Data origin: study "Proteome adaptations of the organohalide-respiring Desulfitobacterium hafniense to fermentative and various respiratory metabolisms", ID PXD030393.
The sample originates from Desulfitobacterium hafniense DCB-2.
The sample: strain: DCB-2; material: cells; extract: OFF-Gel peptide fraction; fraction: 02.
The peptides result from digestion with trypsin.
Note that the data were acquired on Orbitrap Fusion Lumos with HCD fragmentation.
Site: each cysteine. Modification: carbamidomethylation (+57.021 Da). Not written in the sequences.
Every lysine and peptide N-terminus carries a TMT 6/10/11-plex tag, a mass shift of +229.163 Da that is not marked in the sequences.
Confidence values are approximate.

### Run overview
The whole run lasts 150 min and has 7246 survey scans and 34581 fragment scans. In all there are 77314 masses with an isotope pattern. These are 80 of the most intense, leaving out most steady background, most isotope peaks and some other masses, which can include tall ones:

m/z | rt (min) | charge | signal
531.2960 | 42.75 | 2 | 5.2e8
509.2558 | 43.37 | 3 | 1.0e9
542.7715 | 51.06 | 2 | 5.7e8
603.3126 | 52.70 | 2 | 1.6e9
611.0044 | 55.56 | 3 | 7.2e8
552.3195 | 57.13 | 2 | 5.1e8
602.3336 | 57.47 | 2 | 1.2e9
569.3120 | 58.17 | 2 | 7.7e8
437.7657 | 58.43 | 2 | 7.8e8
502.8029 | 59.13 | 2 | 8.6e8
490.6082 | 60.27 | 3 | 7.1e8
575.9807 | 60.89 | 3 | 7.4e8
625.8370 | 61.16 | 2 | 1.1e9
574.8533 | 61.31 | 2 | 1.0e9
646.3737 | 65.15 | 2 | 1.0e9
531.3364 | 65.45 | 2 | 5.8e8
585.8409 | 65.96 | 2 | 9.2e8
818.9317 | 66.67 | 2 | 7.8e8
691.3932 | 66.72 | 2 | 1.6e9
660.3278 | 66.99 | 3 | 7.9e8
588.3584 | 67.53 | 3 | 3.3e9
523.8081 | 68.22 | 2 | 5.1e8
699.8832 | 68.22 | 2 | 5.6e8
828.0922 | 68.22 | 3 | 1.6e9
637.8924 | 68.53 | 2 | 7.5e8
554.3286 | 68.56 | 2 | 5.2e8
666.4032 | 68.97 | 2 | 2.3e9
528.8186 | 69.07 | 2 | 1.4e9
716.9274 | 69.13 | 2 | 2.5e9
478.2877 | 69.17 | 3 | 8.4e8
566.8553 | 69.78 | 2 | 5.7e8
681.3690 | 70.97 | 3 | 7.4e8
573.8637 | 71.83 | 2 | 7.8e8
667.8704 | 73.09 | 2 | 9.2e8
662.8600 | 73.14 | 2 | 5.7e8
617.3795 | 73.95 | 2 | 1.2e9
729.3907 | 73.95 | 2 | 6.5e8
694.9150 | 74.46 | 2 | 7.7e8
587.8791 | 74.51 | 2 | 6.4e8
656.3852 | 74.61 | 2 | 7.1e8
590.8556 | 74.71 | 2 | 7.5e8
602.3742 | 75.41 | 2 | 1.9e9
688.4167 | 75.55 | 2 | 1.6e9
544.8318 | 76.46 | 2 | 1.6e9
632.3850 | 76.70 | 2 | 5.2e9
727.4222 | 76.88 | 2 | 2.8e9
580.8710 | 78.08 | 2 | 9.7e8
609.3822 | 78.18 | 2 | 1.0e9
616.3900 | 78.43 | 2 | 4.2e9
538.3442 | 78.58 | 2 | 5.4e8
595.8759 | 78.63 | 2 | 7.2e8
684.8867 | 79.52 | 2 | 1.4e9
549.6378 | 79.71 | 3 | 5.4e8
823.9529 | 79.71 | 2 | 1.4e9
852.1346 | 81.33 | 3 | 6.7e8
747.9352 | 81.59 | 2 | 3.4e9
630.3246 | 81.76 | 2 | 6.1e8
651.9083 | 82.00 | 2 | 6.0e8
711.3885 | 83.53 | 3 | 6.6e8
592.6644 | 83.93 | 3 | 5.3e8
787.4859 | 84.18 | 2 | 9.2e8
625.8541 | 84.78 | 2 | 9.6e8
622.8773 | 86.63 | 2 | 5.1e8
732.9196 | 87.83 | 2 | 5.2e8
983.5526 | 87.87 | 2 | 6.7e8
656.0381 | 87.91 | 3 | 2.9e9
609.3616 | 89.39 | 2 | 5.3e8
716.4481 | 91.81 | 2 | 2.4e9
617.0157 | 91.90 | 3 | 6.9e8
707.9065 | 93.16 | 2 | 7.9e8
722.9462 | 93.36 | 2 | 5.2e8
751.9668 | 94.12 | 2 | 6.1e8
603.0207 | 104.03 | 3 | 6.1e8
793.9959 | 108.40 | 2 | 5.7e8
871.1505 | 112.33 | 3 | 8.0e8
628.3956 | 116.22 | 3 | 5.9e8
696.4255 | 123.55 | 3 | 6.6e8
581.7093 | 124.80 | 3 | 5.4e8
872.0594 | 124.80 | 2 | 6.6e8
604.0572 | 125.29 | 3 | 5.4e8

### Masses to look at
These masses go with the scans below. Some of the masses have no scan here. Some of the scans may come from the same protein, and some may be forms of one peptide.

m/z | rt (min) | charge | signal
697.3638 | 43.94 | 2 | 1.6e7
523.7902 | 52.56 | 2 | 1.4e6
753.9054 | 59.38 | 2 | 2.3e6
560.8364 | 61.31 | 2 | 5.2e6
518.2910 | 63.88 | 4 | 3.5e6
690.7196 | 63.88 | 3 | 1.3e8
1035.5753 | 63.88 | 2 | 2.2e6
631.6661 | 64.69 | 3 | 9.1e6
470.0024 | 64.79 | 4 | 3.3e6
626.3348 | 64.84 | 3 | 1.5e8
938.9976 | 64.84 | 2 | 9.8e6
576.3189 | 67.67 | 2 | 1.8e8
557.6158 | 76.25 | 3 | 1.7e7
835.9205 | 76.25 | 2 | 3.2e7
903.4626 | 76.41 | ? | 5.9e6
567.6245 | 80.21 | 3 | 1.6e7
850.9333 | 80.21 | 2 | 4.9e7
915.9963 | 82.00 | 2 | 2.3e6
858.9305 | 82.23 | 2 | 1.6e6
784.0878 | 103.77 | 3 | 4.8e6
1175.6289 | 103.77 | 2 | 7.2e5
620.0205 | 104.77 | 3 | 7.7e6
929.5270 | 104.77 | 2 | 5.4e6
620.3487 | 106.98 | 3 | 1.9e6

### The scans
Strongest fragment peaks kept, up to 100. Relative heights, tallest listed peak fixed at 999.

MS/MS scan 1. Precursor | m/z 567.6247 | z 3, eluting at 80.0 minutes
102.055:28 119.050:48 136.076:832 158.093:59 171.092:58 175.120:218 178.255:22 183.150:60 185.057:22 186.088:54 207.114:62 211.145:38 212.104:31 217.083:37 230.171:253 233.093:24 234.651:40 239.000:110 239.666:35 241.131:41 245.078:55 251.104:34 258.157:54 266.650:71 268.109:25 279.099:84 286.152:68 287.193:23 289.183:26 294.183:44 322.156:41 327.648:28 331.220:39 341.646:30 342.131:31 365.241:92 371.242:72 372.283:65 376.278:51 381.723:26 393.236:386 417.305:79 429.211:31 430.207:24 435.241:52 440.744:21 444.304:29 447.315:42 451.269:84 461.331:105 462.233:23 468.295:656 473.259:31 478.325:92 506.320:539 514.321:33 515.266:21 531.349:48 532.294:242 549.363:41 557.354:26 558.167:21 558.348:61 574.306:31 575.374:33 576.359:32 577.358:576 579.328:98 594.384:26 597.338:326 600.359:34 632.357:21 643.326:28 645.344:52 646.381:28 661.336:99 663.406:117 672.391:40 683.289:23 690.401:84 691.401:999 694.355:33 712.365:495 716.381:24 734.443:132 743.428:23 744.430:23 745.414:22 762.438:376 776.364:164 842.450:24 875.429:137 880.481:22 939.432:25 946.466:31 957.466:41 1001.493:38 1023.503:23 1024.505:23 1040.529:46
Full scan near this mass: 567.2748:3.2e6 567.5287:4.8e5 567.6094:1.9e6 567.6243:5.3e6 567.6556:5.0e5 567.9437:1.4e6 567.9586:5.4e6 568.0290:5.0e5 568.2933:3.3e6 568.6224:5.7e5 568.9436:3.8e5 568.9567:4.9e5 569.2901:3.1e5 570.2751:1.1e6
Best hit: YIANAYDEPLM[+15.9949]R 99%
Protein: Chaperone protein HtpG (htpG, Q24VT7)
Assigned peaks:
y1	175.120
y2	322.156
y3	435.241
y4	532.294
y4++	266.650
y5	661.336
y6	776.364
y7	939.432
b1	393.236
b2	506.320
b3	577.358
b4	691.401
b5	762.438
b7	1040.529
y1-NH3	158.093
y2-CH4SO	258.157
y3-CH4SO	371.242
y4-CH4SO	468.295
y4-NH3	515.266
y4-CH4SO++	234.651
y5-CH4SO	597.338
y5-H2O	643.326
y6-CH4SO	712.365
y7-CH4SO	875.429
y8-CH4SO	946.466
b5-H2O	744.430
b5-NH3	745.414
b7-NH3	1023.503
a1	365.241
a2	478.325
a3	549.363
a4	663.406
a5	734.443
PL-CO internal	183.150
AN internal	186.088
PL internal	211.145
DE-CO internal	217.083
DE internal	245.078
YD-CO internal	251.104
YD internal	279.099
DEP internal	342.131
imm E	102.055
imm Y	136.076
whole tag	230.171
b7-NH3 isotope	1024.505

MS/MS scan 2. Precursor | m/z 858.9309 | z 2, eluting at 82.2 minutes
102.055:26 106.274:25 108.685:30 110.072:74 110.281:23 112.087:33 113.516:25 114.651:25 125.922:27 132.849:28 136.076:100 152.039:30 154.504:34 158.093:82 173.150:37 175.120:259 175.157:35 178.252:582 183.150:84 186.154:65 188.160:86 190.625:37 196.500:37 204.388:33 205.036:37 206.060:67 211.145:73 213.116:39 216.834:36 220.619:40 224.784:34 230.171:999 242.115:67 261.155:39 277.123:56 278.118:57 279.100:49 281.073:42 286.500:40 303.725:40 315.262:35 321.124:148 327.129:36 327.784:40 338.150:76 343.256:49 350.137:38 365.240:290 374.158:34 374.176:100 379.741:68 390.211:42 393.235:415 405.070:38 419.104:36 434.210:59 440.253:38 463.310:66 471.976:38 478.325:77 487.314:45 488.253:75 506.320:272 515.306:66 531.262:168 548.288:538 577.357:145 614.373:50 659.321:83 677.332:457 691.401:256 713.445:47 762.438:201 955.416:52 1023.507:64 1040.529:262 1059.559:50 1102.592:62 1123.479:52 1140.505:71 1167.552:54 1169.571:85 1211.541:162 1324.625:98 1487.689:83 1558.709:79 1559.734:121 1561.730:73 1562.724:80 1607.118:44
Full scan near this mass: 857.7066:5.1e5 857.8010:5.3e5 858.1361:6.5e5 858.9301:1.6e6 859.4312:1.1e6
Against scan 1, the neutral mass is about 15.99 Da heavier. Shared peaks include that scan's b1, b2, b3, b4, b5, b7 and y1. Moved by the same mass: that scan's y2 to 338.150, y4 to 548.288, y5 to 677.332, y7 to 955.416.
Best hit: YIANAYDEPLM[+31.9898]R 90%
Protein: Chaperone protein HtpG (htpG, Q24VT7)
Assigned peaks:
y1	175.120
y2	338.150
y4	548.288
y5	677.332
y7	955.416
y9	1140.505
y10	1211.541
y11	1324.625
b1	393.235
b2	506.320
b3	577.357
b4	691.401
b5	762.438
b7	1040.529
b8	1169.571
y1-NH3	158.093
y2-NH3	321.124
y3-NH3	434.210
y4-NH3	531.262
y5-H2O	659.321
y9-NH3	1123.479
b7-NH3	1023.507
a1	365.240
a2	478.325
PL-CO internal	183.150
PL internal	211.145
LM[+31.9898] internal	277.123
YD internal	279.100
AYD internal	350.137
PLM[+31.9898] internal	374.176
imm E	102.055
imm R-NH3	112.087
imm Y	136.076
whole tag	230.171

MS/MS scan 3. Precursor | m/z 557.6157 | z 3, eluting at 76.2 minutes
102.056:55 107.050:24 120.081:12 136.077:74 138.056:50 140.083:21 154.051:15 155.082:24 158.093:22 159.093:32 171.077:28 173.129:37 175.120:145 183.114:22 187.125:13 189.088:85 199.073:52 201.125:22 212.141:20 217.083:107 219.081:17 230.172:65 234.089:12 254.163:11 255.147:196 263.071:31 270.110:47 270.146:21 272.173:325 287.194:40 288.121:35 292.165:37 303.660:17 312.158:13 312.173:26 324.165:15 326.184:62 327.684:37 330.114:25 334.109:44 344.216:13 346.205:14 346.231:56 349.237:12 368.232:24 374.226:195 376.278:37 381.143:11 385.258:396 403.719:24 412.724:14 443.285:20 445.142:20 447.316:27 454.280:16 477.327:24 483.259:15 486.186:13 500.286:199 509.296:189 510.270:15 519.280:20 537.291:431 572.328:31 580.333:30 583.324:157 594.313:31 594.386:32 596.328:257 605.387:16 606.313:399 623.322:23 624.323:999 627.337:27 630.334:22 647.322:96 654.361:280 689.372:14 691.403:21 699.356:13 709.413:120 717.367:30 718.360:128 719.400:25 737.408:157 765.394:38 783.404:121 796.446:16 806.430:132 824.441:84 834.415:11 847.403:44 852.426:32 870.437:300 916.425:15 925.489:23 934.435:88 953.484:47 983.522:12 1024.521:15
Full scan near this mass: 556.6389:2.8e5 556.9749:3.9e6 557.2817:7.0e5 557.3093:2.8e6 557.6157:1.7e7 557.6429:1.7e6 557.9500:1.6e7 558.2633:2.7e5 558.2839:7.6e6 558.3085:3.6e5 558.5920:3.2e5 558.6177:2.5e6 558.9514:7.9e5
Best hit: GSYSISEAM[+15.9949]DLPR 99%
Protein: a variant or close relative of Chaperone protein HtpG (htpG, Q24VT7)
Assigned peaks:
y1	175.120
y2	272.173
y3	385.258
y4	500.286
y5	647.322
y5++	324.165
y6	718.360
y7	847.403
y8	934.435
b1	287.194
b2	374.226
b3	537.291
b4	624.323
b5	737.408
b6	824.441
b7	953.484
b8	1024.521
y1-NH3	158.093
y2-H2O	254.163
y2-NH3	255.147
y3-NH3	368.232
y4-NH3	483.259
y5-CH4SO	583.324
y5-CH4SO++	292.165
y6-CH4SO	654.361
y7-CH4SO	783.404
y8-CH4SO	870.437
y8-H2O	916.425
y9-CH4SO	983.522
b3-H2O	519.280
b4-H2O	606.313
b5-H2O	719.400
b6-H2O	806.430
a2	346.231
a3	509.296
a4	596.328
a5	709.413
a6	796.446
a7	925.489
SI-CO internal	173.129
SI-H2O internal	183.114
SE-CO internal	189.088
SE-H2O internal	199.073
SI internal	201.125
SE internal	217.083
AM[+15.9949] internal	219.081
M[+15.9949]D internal	263.071
SEA-H2O internal	270.110
SEA internal	288.121
AM[+15.9949]D internal	334.109
imm E	102.056
imm Y	136.077
whole tag	230.172

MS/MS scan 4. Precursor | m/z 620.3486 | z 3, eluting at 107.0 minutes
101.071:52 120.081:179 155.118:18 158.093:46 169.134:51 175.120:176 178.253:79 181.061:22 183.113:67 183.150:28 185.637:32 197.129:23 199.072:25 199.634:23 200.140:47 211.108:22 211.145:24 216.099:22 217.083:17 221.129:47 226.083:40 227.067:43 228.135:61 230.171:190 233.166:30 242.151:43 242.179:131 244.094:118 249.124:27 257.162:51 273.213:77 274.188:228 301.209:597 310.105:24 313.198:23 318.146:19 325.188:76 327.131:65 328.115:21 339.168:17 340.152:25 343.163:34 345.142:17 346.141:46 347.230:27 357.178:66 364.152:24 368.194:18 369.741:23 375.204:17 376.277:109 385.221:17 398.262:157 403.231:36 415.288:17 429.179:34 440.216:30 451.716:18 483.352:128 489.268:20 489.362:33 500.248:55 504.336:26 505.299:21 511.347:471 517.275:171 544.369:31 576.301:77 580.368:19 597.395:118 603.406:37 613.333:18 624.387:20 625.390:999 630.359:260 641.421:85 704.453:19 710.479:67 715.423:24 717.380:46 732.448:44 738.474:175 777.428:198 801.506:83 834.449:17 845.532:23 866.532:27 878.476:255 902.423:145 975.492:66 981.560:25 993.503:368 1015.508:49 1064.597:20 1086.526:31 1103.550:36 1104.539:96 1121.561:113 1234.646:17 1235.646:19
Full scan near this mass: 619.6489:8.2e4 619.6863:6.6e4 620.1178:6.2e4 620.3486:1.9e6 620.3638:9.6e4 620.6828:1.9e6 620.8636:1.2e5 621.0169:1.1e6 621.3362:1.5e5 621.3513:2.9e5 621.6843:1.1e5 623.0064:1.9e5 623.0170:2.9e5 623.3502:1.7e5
Best hit: APINLQDTFLNQ[+0.9840]VR 98%
Protein: RNA-binding protein Hfq (hfq, B8FWE3)
Assigned peaks:
y1	175.120
y2	274.188
y3	403.231
y4	517.275
y5	630.359
y6	777.428
y7	878.476
y8	993.503
y9	1121.561
y10	1234.646
b1	301.209
b2	398.262
b3	511.347
b4	625.390
b5	738.474
b6	866.532
b7	981.560
y1-NH3	158.093
y2-NH3	257.162
y3-H2O	385.221
y4-NH3	500.248
y5-NH3	613.333
y8-H2O	975.492
y9-H2O	1103.550
y9-NH3	1104.539
b8-H2O	1064.597
a1	273.213
a3	483.352
a4	597.395
a5	710.479
PI-CO internal	183.150
DT-H2O internal	199.072
IN-CO internal	200.140
PI internal	211.145
QD-CO internal	216.099
DT internal	217.083
TF-CO internal	221.129
IN internal	228.135
LQ internal	242.151
QD internal	244.094
TF internal	249.124
PIN internal	325.188
QDT-H2O internal	327.131
NQ[+0.9840]V internal	343.163
QDT internal	345.142
DTF-H2O internal	346.141
LQD internal	357.178
DTF internal	364.152
FLN internal	375.204
imm Q	101.071
imm F	120.081
whole tag	230.171
y10 isotope	1235.646

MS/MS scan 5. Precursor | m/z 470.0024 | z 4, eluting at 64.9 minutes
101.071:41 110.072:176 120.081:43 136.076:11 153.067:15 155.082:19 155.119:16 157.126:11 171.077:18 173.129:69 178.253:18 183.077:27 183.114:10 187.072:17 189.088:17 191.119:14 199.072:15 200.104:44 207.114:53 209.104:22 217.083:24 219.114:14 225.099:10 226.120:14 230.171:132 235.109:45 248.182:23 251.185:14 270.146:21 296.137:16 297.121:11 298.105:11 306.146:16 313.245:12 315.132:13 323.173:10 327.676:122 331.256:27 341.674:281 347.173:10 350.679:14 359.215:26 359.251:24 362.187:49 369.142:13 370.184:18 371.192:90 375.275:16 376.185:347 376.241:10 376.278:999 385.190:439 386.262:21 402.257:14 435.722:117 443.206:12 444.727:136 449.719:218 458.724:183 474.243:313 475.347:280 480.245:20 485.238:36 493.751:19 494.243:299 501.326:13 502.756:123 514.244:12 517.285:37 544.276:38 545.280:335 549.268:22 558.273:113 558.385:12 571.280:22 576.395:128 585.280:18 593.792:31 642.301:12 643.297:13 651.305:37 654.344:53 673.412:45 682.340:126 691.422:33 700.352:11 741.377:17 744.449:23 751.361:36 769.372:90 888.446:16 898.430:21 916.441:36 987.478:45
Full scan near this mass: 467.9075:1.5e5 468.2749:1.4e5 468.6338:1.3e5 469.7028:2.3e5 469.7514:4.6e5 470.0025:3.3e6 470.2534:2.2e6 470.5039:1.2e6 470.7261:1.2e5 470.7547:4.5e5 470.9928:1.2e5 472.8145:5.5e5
Best hit: EDAHSFAQADTVK 99%
Protein: Chaperone protein HtpG (htpG, Q24VT7)
Assigned peaks:
y1	376.278
y2	475.347
y3	576.395
y4	691.422
b1	359.215
b2	474.243
b3	545.280
b4	682.340
b4++	341.674
b5	769.372
b5++	385.190
b6	916.441
b6++	458.724
b7	987.478
b7++	494.243
b8++	558.273
b9++	593.792
b10++	651.305
b12++	751.361
y1-NH3	359.251
y3-H2O	558.385
y4-H2O	673.412
y5-H2O	744.449
b5-H2O++	376.185
b6-H2O	898.430
b6-H2O++	449.719
b7-H2O++	485.238
b8-H2O++	549.268
b9-NH3++	585.280
b10-H2O++	642.301
a3	517.285
a4	654.344
a5	741.377
a6	888.446
DA internal	187.072
DT-CO internal	189.088
FA-CO internal	191.119
DT-H2O internal	199.072
AQ internal	200.104
SF-CO internal	207.114
AH internal	209.104
DT internal	217.083
FA internal	219.114
HS internal	225.099
SF internal	235.109
AHS internal	296.137
SFA internal	306.146
QAD internal	315.132
FAQ internal	347.173
AHSF internal	443.206
imm Q	101.071
imm H	110.072
imm F	120.081
whole tag	230.171

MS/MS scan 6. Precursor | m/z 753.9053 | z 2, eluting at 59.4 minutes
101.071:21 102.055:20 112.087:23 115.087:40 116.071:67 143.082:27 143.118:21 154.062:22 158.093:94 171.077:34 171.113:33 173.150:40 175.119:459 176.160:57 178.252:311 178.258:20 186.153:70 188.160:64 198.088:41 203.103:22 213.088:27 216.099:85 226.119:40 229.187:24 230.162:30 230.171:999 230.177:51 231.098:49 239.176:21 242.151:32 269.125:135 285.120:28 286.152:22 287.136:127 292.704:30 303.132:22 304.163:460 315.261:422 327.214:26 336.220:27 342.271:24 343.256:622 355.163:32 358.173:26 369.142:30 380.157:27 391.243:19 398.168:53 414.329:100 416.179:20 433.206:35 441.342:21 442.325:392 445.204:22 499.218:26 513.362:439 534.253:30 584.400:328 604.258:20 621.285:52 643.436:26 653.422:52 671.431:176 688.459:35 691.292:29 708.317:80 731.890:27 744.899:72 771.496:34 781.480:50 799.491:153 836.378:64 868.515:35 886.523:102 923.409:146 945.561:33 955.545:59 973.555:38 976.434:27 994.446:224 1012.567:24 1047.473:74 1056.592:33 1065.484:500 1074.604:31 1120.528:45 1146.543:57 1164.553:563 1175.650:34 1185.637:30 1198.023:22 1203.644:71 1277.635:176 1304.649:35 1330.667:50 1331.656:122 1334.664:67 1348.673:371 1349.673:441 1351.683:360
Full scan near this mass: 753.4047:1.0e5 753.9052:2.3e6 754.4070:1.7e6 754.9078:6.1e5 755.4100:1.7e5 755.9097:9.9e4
Best hit: LVAASQSSTEER 99%
Protein: RNA-binding protein Hfq (hfq, B8FWE3)
Assigned peaks:
y1	175.119
y2	304.163
y3	433.206
y4	534.253
y5	621.285
y6	708.317
y7	836.378
y8	923.409
y9	994.446
y10	1065.484
y11	1164.553
b1	343.256
b2	442.325
b3	513.362
b4	584.400
b5	671.431
b6	799.491
b7	886.523
b8	973.555
b9	1074.604
b10	1203.644
y1-NH3	158.093
y2-H2O	286.152
y2-NH3	287.136
y3-NH3	416.179
y5-NH3	604.258
y6-NH3	691.292
y9-H2O	976.434
y10-H2O	1047.473
y11-H2O	1146.543
b5-H2O	653.422
b6-H2O	781.480
b7-H2O	868.515
b8-H2O	955.545
b9-H2O	1056.592
b10-H2O	1185.637
a1	315.261
a2	414.329
a5	643.436
a6	771.496
a8	945.561
a10	1175.650
precursor-H2O++	744.899
AA-CO internal	115.087
AA internal	143.082
VA-CO internal	143.118
VA internal	171.113
SQ-H2O internal	198.088
TE-CO internal	203.103
TE-H2O internal	213.088
SQ internal	216.099
TE internal	231.098
VAA internal	242.151
SQS-H2O internal	285.120
SQS internal	303.132
AASQ internal	358.173
imm Q	101.071
imm E	102.055
imm R-NH3	112.087
whole tag	230.171

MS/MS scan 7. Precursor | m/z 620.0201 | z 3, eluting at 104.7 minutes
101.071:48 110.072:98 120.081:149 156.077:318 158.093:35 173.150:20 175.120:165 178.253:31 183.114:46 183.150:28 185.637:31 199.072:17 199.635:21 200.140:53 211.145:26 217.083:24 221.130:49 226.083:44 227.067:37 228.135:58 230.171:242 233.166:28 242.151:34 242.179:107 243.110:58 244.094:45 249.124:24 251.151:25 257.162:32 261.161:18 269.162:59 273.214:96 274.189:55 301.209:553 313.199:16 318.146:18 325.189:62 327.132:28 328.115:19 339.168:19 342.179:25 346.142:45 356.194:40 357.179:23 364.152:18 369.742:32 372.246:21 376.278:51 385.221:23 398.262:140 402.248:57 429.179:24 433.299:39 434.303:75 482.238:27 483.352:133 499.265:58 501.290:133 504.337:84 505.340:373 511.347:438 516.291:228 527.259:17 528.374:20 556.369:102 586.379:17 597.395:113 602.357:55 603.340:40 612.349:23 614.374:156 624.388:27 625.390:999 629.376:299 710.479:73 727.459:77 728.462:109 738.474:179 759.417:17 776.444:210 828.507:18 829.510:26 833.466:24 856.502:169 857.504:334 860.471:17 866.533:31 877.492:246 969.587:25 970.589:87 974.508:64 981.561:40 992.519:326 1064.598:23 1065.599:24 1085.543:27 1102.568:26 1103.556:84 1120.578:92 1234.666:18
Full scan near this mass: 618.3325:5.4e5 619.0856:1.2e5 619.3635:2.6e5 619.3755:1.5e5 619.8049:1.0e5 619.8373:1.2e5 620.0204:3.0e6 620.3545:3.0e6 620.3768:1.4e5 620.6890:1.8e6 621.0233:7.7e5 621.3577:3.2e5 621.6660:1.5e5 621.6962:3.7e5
Against scan 4, the neutral mass is about 0.99 Da lighter. The peaks in common include that scan's b2, b3, b4, b5, b6, b7, y1 and y2. Moved by the same mass: scan 4's y3 to 402.248, y4 to 516.291, y5 to 629.376, y6 to 776.444, y7 to 877.492.
Best hit: APINLQDTFLNQVR 99%
Protein: RNA-binding protein Hfq (hfq, B8FWE3)
Assigned peaks:
y1	175.120
y2	274.189
y3	402.248
y4	516.291
y5	629.376
y6	776.444
y7	877.492
y8	992.519
y9	1120.578
b1	301.209
b2	398.262
b3	511.347
b4	625.390
b5	738.474
b6	866.533
b7	981.561
y1-NH3	158.093
y2-NH3	257.162
y3-NH3	385.221
y4-NH3	499.265
y5-NH3	612.349
y6-NH3	759.417
y7-NH3	860.471
y8-H2O	974.508
y9-H2O	1102.568
y9-NH3	1103.556
b8-H2O	1064.598
a1	273.214
a3	483.352
a4	597.395
a5	710.479
PI-CO internal	183.150
DT-H2O internal	199.072
IN-CO internal	200.140
PI internal	211.145
DT internal	217.083
TF-CO internal	221.130
IN internal	228.135
FL-CO internal	233.166
LQ internal	242.151
NQ internal	243.110
QD internal	244.094
TF internal	249.124
FL internal	261.161
PIN internal	325.189
NQV internal	342.179
DTF-H2O internal	346.142
NLQ internal	356.194
LQD internal	357.179
DTF internal	364.152
imm Q	101.071
imm F	120.081
whole tag	230.171
b8-H2O isotope	1065.599

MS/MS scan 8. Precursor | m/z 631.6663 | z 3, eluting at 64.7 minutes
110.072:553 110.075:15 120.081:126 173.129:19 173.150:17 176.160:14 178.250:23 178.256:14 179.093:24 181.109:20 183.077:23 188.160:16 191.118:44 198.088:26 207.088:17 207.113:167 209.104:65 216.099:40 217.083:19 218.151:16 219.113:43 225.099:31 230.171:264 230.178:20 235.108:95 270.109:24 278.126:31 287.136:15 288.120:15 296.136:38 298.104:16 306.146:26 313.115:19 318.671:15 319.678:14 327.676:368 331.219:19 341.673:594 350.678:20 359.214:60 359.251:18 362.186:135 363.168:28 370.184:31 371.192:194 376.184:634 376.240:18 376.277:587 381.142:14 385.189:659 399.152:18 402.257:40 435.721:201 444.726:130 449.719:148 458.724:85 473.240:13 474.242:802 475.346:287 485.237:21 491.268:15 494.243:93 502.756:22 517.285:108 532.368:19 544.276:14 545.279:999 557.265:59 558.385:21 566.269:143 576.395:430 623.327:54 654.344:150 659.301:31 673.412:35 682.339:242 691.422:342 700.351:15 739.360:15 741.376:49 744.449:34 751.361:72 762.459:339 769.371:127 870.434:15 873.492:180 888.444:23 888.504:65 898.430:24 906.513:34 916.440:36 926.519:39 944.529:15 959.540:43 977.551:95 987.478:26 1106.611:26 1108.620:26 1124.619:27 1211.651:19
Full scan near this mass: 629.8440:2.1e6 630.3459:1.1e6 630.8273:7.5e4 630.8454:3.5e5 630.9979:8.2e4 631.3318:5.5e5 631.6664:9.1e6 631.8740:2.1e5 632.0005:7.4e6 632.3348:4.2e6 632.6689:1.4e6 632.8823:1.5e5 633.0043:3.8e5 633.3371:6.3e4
Best hit: no peptide assigned

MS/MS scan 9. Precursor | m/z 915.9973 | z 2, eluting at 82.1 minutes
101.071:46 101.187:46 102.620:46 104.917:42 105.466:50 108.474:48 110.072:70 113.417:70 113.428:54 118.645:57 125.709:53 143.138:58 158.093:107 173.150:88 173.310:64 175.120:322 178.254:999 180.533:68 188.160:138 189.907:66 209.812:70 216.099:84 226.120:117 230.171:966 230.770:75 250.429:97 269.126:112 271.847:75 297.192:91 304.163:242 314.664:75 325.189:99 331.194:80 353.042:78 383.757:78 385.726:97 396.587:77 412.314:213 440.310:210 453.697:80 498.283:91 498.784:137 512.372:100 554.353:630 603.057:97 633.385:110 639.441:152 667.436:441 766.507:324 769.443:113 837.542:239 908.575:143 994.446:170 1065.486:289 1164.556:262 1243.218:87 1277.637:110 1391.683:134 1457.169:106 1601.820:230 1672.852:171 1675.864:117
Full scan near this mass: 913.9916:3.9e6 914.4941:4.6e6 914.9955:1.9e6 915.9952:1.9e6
Relative to scan 6, the neutral mass is about 324.18 Da heavier. The peaks in common include that scan's y1, y2, y9, y10 and y11. Moved by the same mass: scan 6's b1 to 667.436 (b4 here), b2 to 766.507 (b5 here), b3 to 837.542 (b6 here), b4 to 908.575 (b7 here).
Best hit: PINLVAASQSSTEER 99%
Protein: RNA-binding protein Hfq (hfq, B8FWE3)
Assigned peaks:
y1	175.120
y2	304.163
y9	994.446
y10	1065.486
y11	1164.556
y12	1277.637
y13	1391.683
b2	440.310
b3	554.353
b4	667.436
b5	766.507
b6	837.542
b7	908.575
y1-NH3	158.093
y8-NH3++	453.697
a2	412.314
a4	639.441
SQ internal	216.099
imm Q	101.071
whole tag	230.171

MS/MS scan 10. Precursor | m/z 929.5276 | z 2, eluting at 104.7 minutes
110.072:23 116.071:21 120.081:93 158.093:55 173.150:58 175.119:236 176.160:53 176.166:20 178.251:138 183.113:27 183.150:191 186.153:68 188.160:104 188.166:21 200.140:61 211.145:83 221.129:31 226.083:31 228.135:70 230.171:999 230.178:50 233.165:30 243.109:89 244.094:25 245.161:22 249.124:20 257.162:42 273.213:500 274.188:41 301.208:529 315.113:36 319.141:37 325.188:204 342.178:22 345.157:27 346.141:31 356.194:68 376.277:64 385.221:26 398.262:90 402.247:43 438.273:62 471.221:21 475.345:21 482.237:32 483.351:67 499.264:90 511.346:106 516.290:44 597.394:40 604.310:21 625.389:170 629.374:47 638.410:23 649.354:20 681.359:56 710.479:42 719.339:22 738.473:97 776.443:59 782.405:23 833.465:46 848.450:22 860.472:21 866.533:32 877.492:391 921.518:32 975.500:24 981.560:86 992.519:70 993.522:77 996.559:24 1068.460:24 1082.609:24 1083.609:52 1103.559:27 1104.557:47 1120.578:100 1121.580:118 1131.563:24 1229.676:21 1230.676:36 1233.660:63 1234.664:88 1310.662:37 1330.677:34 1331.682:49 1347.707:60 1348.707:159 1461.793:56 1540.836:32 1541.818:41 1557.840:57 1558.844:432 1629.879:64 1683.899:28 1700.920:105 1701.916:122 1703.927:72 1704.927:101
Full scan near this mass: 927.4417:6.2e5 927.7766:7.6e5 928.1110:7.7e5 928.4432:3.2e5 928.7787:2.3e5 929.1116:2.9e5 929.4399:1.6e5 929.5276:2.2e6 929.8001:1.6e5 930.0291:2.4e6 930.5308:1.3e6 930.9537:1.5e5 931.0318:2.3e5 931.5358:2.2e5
Same neutral mass as scan 7, in a different charge state and at about the same time. The peaks in common include scan 7's y2, y3, y4, y5, y6, y7, y8 and y9.
Best hit: APINLQDTFLNQVR 99%
Protein: RNA-binding protein Hfq (hfq, B8FWE3)
Assigned peaks:
y1	175.119
y2	274.188
y3	402.247
y4	516.290
y5	629.374
y6	776.443
y7	877.492
y8	992.519
y9	1120.578
y10	1233.660
y11	1347.707
y13	1557.840
b1	301.208
b2	398.262
b3	511.346
b4	625.389
b5	738.473
b6	866.533
b7	981.560
b8	1082.609
b9	1229.676
y1-NH3	158.093
y2-NH3	257.162
y3-NH3	385.221
y4-NH3	499.264
y7-NH3	860.472
y8-NH3	975.500
y9-NH3	1103.559
y11-NH3	1330.677
a1	273.213
a3	483.351
a4	597.394
a5	710.479
PI-CO internal	183.150
IN-CO internal	200.140
PI internal	211.145
TF-CO internal	221.129
IN internal	228.135
NQ internal	243.109
QD internal	244.094
TF internal	249.124
PIN internal	325.188
NQV internal	342.178
NLQ internal	356.194
PINL internal	438.273
NLQD internal	471.221
PINLQD internal	681.359
imm F	120.081
whole tag	230.171
y8 isotope	993.522
y9 isotope	1121.580
y10 isotope	1234.664
y11-NH3 isotope	1331.682

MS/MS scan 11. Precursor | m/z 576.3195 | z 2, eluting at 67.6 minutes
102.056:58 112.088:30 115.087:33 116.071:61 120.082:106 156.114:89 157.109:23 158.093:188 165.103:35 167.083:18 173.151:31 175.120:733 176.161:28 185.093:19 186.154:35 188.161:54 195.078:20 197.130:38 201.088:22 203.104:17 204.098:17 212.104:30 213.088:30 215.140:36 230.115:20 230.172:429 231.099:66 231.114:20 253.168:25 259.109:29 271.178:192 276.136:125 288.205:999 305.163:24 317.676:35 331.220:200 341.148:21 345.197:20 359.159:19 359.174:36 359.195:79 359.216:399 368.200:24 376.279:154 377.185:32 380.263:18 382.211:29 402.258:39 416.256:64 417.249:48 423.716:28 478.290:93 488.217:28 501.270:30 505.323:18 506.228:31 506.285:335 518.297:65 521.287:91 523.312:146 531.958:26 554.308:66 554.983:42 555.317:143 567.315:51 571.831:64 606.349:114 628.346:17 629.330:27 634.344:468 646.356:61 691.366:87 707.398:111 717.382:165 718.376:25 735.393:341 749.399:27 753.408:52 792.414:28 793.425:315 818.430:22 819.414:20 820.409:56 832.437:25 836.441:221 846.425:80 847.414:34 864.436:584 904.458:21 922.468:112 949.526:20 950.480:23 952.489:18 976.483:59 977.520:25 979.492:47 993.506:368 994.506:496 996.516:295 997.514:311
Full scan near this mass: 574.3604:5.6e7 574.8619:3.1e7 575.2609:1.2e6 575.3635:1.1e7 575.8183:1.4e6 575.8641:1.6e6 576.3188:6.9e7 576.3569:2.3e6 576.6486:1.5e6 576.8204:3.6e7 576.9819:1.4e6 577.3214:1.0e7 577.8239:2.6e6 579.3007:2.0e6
Best hit: EFQTEIR 99%
Protein: Chaperone protein HtpG (htpG, Q24VT7)
Assigned peaks:
y1	175.120
y2	288.205
y3	417.249
y4	518.297
y5	646.356
y6	793.425
b1	359.216
b2	506.285
b3	634.344
b4	735.393
b5	864.436
b6	977.520
y1-H2O	157.109
y1-NH3	158.093
y2-NH3	271.178
y4-NH3	501.270
y5-H2O	628.346
y5-NH3	629.330
b4-H2O	717.382
b5-H2O	846.425
b5-NH3	847.414
a1	331.220
a2	478.290
a3	606.349
a4	707.398
a5	836.441
a6	949.526
precursor-H2O++	567.315
TE-CO internal	203.104
QT-H2O internal	212.104
TE-H2O internal	213.088
QT internal	230.115
TE internal	231.099
FQ internal	276.136
QTE-H2O internal	341.148
QTE internal	359.159
FQT-H2O internal	359.174
FQT internal	377.185
FQTE internal	506.228
imm E	102.056
imm R-NH3	112.088
imm F	120.082
whole tag	230.172

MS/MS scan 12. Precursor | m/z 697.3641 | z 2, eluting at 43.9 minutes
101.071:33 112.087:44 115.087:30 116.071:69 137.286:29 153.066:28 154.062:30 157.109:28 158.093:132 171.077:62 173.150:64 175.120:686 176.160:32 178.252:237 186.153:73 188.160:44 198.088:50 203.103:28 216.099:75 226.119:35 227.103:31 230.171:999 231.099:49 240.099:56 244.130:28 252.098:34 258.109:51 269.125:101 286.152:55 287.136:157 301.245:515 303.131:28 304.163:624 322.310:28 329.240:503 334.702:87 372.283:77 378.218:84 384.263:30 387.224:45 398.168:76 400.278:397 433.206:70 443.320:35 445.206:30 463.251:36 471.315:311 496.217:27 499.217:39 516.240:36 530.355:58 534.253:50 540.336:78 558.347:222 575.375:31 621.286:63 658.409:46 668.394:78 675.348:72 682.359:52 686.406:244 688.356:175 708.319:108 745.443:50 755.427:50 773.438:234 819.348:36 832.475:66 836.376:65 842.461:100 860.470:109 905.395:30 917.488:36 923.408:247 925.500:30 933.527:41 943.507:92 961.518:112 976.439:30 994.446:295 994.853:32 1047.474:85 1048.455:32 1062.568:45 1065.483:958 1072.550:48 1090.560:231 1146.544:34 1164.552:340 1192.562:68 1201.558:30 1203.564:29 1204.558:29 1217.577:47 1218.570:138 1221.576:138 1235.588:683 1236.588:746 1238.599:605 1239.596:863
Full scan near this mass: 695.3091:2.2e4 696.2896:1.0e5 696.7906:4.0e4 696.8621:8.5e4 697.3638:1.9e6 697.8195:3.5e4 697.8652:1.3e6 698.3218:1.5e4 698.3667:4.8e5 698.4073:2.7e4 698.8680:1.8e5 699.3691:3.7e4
Against scan 6, this peptide measures about 113.08 Da lighter. Recurring here: scan 6's y3, y4, y5, y6, y7, y8, y9 and y10. Moved by the same mass: scan 6's b2 to 329.240 (b1 here), b3 to 400.278 (b2 here), b4 to 471.315 (b3 here), b5 to 558.347 (b4 here), b6 to 686.406 (b5 here).
Best hit: VAASQSSTEER 99%
Protein: RNA-binding protein Hfq (hfq, B8FWE3)
Assigned peaks:
y1	175.120
y2	304.163
y3	433.206
y4	534.253
y5	621.286
y6	708.319
y7	836.376
y8	923.408
y9	994.446
y10	1065.483
b1	329.240
b2	400.278
b3	471.315
b4	558.347
b5	686.406
b6	773.438
b7	860.470
b8	961.518
b9	1090.560
y1-H2O	157.109
y1-NH3	158.093
y2-H2O	286.152
y2-NH3	287.136
y4-H2O	516.240
y7-NH3	819.348
y8-H2O	905.395
y9-H2O	976.439
y10-H2O	1047.474
y10-NH3	1048.455
b4-H2O	540.336
b5-H2O	668.394
b6-H2O	755.427
b7-H2O	842.461
b8-H2O	943.507
b9-H2O	1072.550
a1	301.245
a2	372.283
a3	443.320
a4	530.355
a5	658.409
a6	745.443
a7	832.475
a8	933.527
a9	1062.568
precursor-H2O++	688.356
SQ-H2O internal	198.088
TE-CO internal	203.103
SQ internal	216.099
TE internal	231.099
SQS internal	303.131
imm Q	101.071
imm R-NH3	112.087
whole tag	230.171

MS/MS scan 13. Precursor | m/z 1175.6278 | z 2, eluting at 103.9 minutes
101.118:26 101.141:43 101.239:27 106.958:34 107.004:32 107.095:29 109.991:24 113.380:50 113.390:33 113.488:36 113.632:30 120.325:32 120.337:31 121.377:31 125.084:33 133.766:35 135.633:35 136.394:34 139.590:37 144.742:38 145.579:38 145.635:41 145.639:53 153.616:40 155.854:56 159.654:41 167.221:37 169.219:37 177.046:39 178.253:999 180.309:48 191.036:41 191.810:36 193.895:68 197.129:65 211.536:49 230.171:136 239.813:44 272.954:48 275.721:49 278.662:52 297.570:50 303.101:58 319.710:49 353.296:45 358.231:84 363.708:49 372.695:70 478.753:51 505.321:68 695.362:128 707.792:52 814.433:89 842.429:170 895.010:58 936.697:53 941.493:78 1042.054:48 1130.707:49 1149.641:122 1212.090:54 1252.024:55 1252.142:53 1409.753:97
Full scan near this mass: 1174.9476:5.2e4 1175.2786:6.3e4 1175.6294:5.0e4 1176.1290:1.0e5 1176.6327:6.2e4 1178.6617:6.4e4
Best hit: QYSSFVPYPVYVGEEK 90%
Protein: Chaperone protein HtpG (htpG, Q24VT7)
Assigned peaks:
y2	505.321
y8	1149.641
y10	1409.753
b1	358.231
b4	695.362
b5	842.429
b6	941.493
a5	814.433
whole tag	230.171

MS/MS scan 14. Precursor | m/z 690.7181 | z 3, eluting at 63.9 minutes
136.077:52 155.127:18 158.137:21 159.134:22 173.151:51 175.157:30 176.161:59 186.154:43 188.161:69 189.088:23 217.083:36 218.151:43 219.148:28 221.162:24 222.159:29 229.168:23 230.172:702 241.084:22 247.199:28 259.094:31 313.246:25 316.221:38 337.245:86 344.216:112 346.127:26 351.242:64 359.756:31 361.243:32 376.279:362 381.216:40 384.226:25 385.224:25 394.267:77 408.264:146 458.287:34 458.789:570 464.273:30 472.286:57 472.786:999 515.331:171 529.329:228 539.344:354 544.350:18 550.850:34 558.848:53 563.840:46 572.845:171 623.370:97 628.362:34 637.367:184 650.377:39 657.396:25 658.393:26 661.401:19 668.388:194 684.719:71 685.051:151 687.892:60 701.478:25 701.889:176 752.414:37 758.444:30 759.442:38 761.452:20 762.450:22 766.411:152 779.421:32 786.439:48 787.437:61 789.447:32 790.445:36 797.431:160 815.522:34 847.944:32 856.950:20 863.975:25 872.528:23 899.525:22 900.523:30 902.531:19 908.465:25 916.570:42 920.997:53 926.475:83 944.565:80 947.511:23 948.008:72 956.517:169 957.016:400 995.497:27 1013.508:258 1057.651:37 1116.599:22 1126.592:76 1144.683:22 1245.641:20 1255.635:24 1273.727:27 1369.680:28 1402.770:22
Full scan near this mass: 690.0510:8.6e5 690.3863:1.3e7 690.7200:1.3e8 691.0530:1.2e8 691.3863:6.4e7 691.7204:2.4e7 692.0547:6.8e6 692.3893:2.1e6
Best hit: NKNEISEEEYK 99%
Protein: Chaperone protein HtpG (htpG, Q24VT7)
Assigned peaks:
y1	376.279
y2	539.344
y3	668.388
y4	797.431
y5	926.475
y6	1013.508
y7	1126.592
y8	1255.635
y9	1369.680
y10++	863.975
b1	344.216
b2	701.478
b2++	351.242
b3	815.522
b3++	408.264
b4	944.565
b4++	472.786
b5	1057.651
b5++	529.329
b6	1144.683
b6++	572.845
b7	1273.727
b7++	637.367
b8	1402.770
b8++	701.889
b9++	766.411
b10++	847.944
y3-H2O	650.377
y4-H2O	779.421
y5-H2O	908.465
y6-H2O	995.497
b4-NH3++	464.273
b6-H2O++	563.840
b7-H2O++	628.362
a1	316.221
a4	916.570
precursor-H2O+++	684.719
precursor-NH3+++	685.051
SE-CO internal	189.088
SE internal	217.083
EE-H2O internal	241.084
EE internal	259.094
SEE internal	346.127
imm Y	136.077
whole tag	230.172

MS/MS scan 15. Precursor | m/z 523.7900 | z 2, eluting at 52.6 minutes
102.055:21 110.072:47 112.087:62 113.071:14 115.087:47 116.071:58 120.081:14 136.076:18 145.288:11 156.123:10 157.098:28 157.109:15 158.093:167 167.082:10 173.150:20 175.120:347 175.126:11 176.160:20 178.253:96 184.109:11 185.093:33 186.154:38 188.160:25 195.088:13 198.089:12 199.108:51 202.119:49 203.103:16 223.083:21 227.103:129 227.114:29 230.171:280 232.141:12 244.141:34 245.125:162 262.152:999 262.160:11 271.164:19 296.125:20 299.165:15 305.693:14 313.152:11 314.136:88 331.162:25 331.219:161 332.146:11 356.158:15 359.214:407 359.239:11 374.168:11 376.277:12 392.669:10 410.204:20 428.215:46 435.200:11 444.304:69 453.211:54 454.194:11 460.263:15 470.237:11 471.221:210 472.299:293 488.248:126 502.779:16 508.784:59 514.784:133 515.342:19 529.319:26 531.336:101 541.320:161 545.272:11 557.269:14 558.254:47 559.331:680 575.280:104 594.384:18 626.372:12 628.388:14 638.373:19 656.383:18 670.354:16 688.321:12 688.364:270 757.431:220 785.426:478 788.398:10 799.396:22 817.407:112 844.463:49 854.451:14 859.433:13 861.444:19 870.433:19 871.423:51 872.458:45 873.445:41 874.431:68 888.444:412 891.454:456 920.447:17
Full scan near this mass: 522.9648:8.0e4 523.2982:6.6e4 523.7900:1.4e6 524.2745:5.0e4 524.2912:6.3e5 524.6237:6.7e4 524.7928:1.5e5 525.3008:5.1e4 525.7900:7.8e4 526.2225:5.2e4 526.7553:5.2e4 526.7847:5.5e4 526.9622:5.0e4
Best hit: ELSPESR 99%
Protein: Fumarate reductase/succinate dehydrogenase flavoprotein domain protein (Dhaf_0571, B8FUZ1)
Assigned peaks:
y1	175.120
y2	262.152
y4	488.248
y5	575.280
y6	688.364
b1	359.214
b2	472.299
b3	559.331
b4	656.383
b5	785.426
b6	872.458
y1-H2O	157.109
y1-NH3	158.093
y2-H2O	244.141
y2-NH3	245.125
y3-NH3	374.168
y4-H2O	470.237
y4-NH3	471.221
y5-H2O	557.269
y5-NH3	558.254
y6-H2O	670.354
b3-H2O	541.320
b4-H2O	638.373
b6-H2O	854.451
a1	331.219
a2	444.304
a3	531.336
a4	628.388
a5	757.431
a6	844.463
precursor-H2O++	514.784
SP-CO internal	157.098
SP-H2O internal	167.082
SP internal	185.093
PE-CO internal	199.108
PE internal	227.103
SPE-H2O internal	296.125
SPE internal	314.136
imm E	102.055
imm R-NH3	112.087
whole tag	230.171

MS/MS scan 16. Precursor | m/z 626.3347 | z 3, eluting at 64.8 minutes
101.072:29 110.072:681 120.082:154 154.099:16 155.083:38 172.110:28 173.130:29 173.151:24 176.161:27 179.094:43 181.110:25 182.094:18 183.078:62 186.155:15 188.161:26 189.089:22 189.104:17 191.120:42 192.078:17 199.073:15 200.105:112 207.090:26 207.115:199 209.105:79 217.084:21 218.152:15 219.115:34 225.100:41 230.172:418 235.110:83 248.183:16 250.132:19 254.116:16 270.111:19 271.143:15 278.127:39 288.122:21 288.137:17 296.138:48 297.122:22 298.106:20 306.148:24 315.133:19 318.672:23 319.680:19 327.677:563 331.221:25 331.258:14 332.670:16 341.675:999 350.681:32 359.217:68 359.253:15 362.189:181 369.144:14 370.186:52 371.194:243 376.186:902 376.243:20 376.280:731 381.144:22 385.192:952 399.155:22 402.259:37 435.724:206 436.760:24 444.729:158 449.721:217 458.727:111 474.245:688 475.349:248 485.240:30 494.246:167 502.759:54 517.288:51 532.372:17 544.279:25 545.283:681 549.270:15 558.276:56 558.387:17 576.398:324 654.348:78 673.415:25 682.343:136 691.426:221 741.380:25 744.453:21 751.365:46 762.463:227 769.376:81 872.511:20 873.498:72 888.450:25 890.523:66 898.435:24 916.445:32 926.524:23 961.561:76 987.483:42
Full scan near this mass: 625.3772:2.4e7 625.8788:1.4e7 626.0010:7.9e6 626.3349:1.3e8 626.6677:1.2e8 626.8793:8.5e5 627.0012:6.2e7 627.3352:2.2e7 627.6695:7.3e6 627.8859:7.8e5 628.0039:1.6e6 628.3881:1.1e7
The same neutral mass as scan 5, at another charge and at about the same time. Shared peaks include that scan's b7, b7++, b8++, b12++, y1, y2, y3 and y4.
Best hit: EDAHSFAQADTVK 99%
Protein: Chaperone protein HtpG (htpG, Q24VT7)
Assigned peaks:
y1	376.280
y2	475.349
y3	576.398
y4	691.426
y5	762.463
y6	890.523
y7	961.561
b1	359.217
b2	474.245
b3	545.283
b4	682.343
b4++	341.675
b5	769.376
b5++	385.192
b6	916.445
b6++	458.727
b7	987.483
b7++	494.246
b8++	558.276
b12++	751.365
y1-NH3	359.253
y3-H2O	558.387
y4-H2O	673.415
y5-H2O	744.453
y6-H2O	872.511
y6-NH3	873.498
y6-H2O++	436.760
b4-H2O++	332.670
b5-H2O++	376.186
b6-H2O	898.435
b6-H2O++	449.721
b7-H2O++	485.240
b8-H2O++	549.270
a1	331.221
a3	517.288
a4	654.348
a5	741.380
a6	888.450
AQ-CO internal	172.110
AH-CO internal	181.110
DT-CO internal	189.089
FA-CO internal	191.120
DT-H2O internal	199.073
AQ internal	200.105
HS-H2O internal	207.090
SF-CO internal	207.115
AH internal	209.105
DT internal	217.084
FA internal	219.115
HS internal	225.100
SF internal	235.110
ADT-H2O internal	270.111
AQA internal	271.143
AHS-H2O internal	278.127
ADT internal	288.122
SFA-H2O internal	288.137
AHS internal	296.138
SFA internal	306.148
QAD internal	315.133
imm Q	101.072
imm H	110.072
imm F	120.082
whole tag	230.172

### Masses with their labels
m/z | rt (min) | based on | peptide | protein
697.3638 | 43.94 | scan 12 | VAASQSSTEER | hfq
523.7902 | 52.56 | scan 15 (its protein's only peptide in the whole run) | ELSPESR | Fumarate reductase/succinate dehydrogenase flavoprotein domain protein (B8FUZ1) (rests on one peptide)
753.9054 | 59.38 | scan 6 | LVAASQSSTEER | hfq
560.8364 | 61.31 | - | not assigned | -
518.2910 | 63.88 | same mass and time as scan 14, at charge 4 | NKNEISEEEYK | htpG
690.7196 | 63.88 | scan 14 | NKNEISEEEYK | htpG
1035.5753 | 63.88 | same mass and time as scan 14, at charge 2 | NKNEISEEEYK | htpG
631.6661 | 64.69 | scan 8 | not assigned | -
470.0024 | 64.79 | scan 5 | EDAHSFAQADTVK | htpG
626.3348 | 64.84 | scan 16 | EDAHSFAQADTVK | htpG
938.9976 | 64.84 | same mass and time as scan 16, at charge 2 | EDAHSFAQADTVK | htpG
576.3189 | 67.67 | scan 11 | EFQTEIR | htpG
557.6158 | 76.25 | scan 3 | GSYSISEAM[+15.9949]DLPR | a variant or close relative of htpG
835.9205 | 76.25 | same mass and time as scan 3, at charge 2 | GSYSISEAM[+15.9949]DLPR | a variant or close relative of htpG
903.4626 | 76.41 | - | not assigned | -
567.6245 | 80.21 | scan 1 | YIANAYDEPLM[+15.9949]R | htpG
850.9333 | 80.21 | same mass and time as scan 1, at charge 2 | YIANAYDEPLM[+15.9949]R | htpG
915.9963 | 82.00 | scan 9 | PINLVAASQSSTEER | hfq
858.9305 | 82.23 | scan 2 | YIANAYDEPLM[+31.9898]R | htpG
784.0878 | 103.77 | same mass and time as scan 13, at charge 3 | QYSSFVPYPVYVGEEK | htpG
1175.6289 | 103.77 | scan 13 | QYSSFVPYPVYVGEEK | htpG
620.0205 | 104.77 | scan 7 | APINLQDTFLNQVR | hfq
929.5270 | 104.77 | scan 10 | APINLQDTFLNQVR | hfq
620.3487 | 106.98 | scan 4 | APINLQDTFLNQ[+0.9840]VR | hfq

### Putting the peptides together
- Scans 1, 2, 3, 5, 11, 13, 14 and 16: 6 peptides of Chaperone protein HtpG (htpG, Q24VT7) or of its close relatives.
- Scans 4, 6, 7, 9, 10 and 12: 4 peptides of RNA-binding protein Hfq (hfq, B8FWE3). These scans cover residues 4-17 and 69-83 of its 83 residues.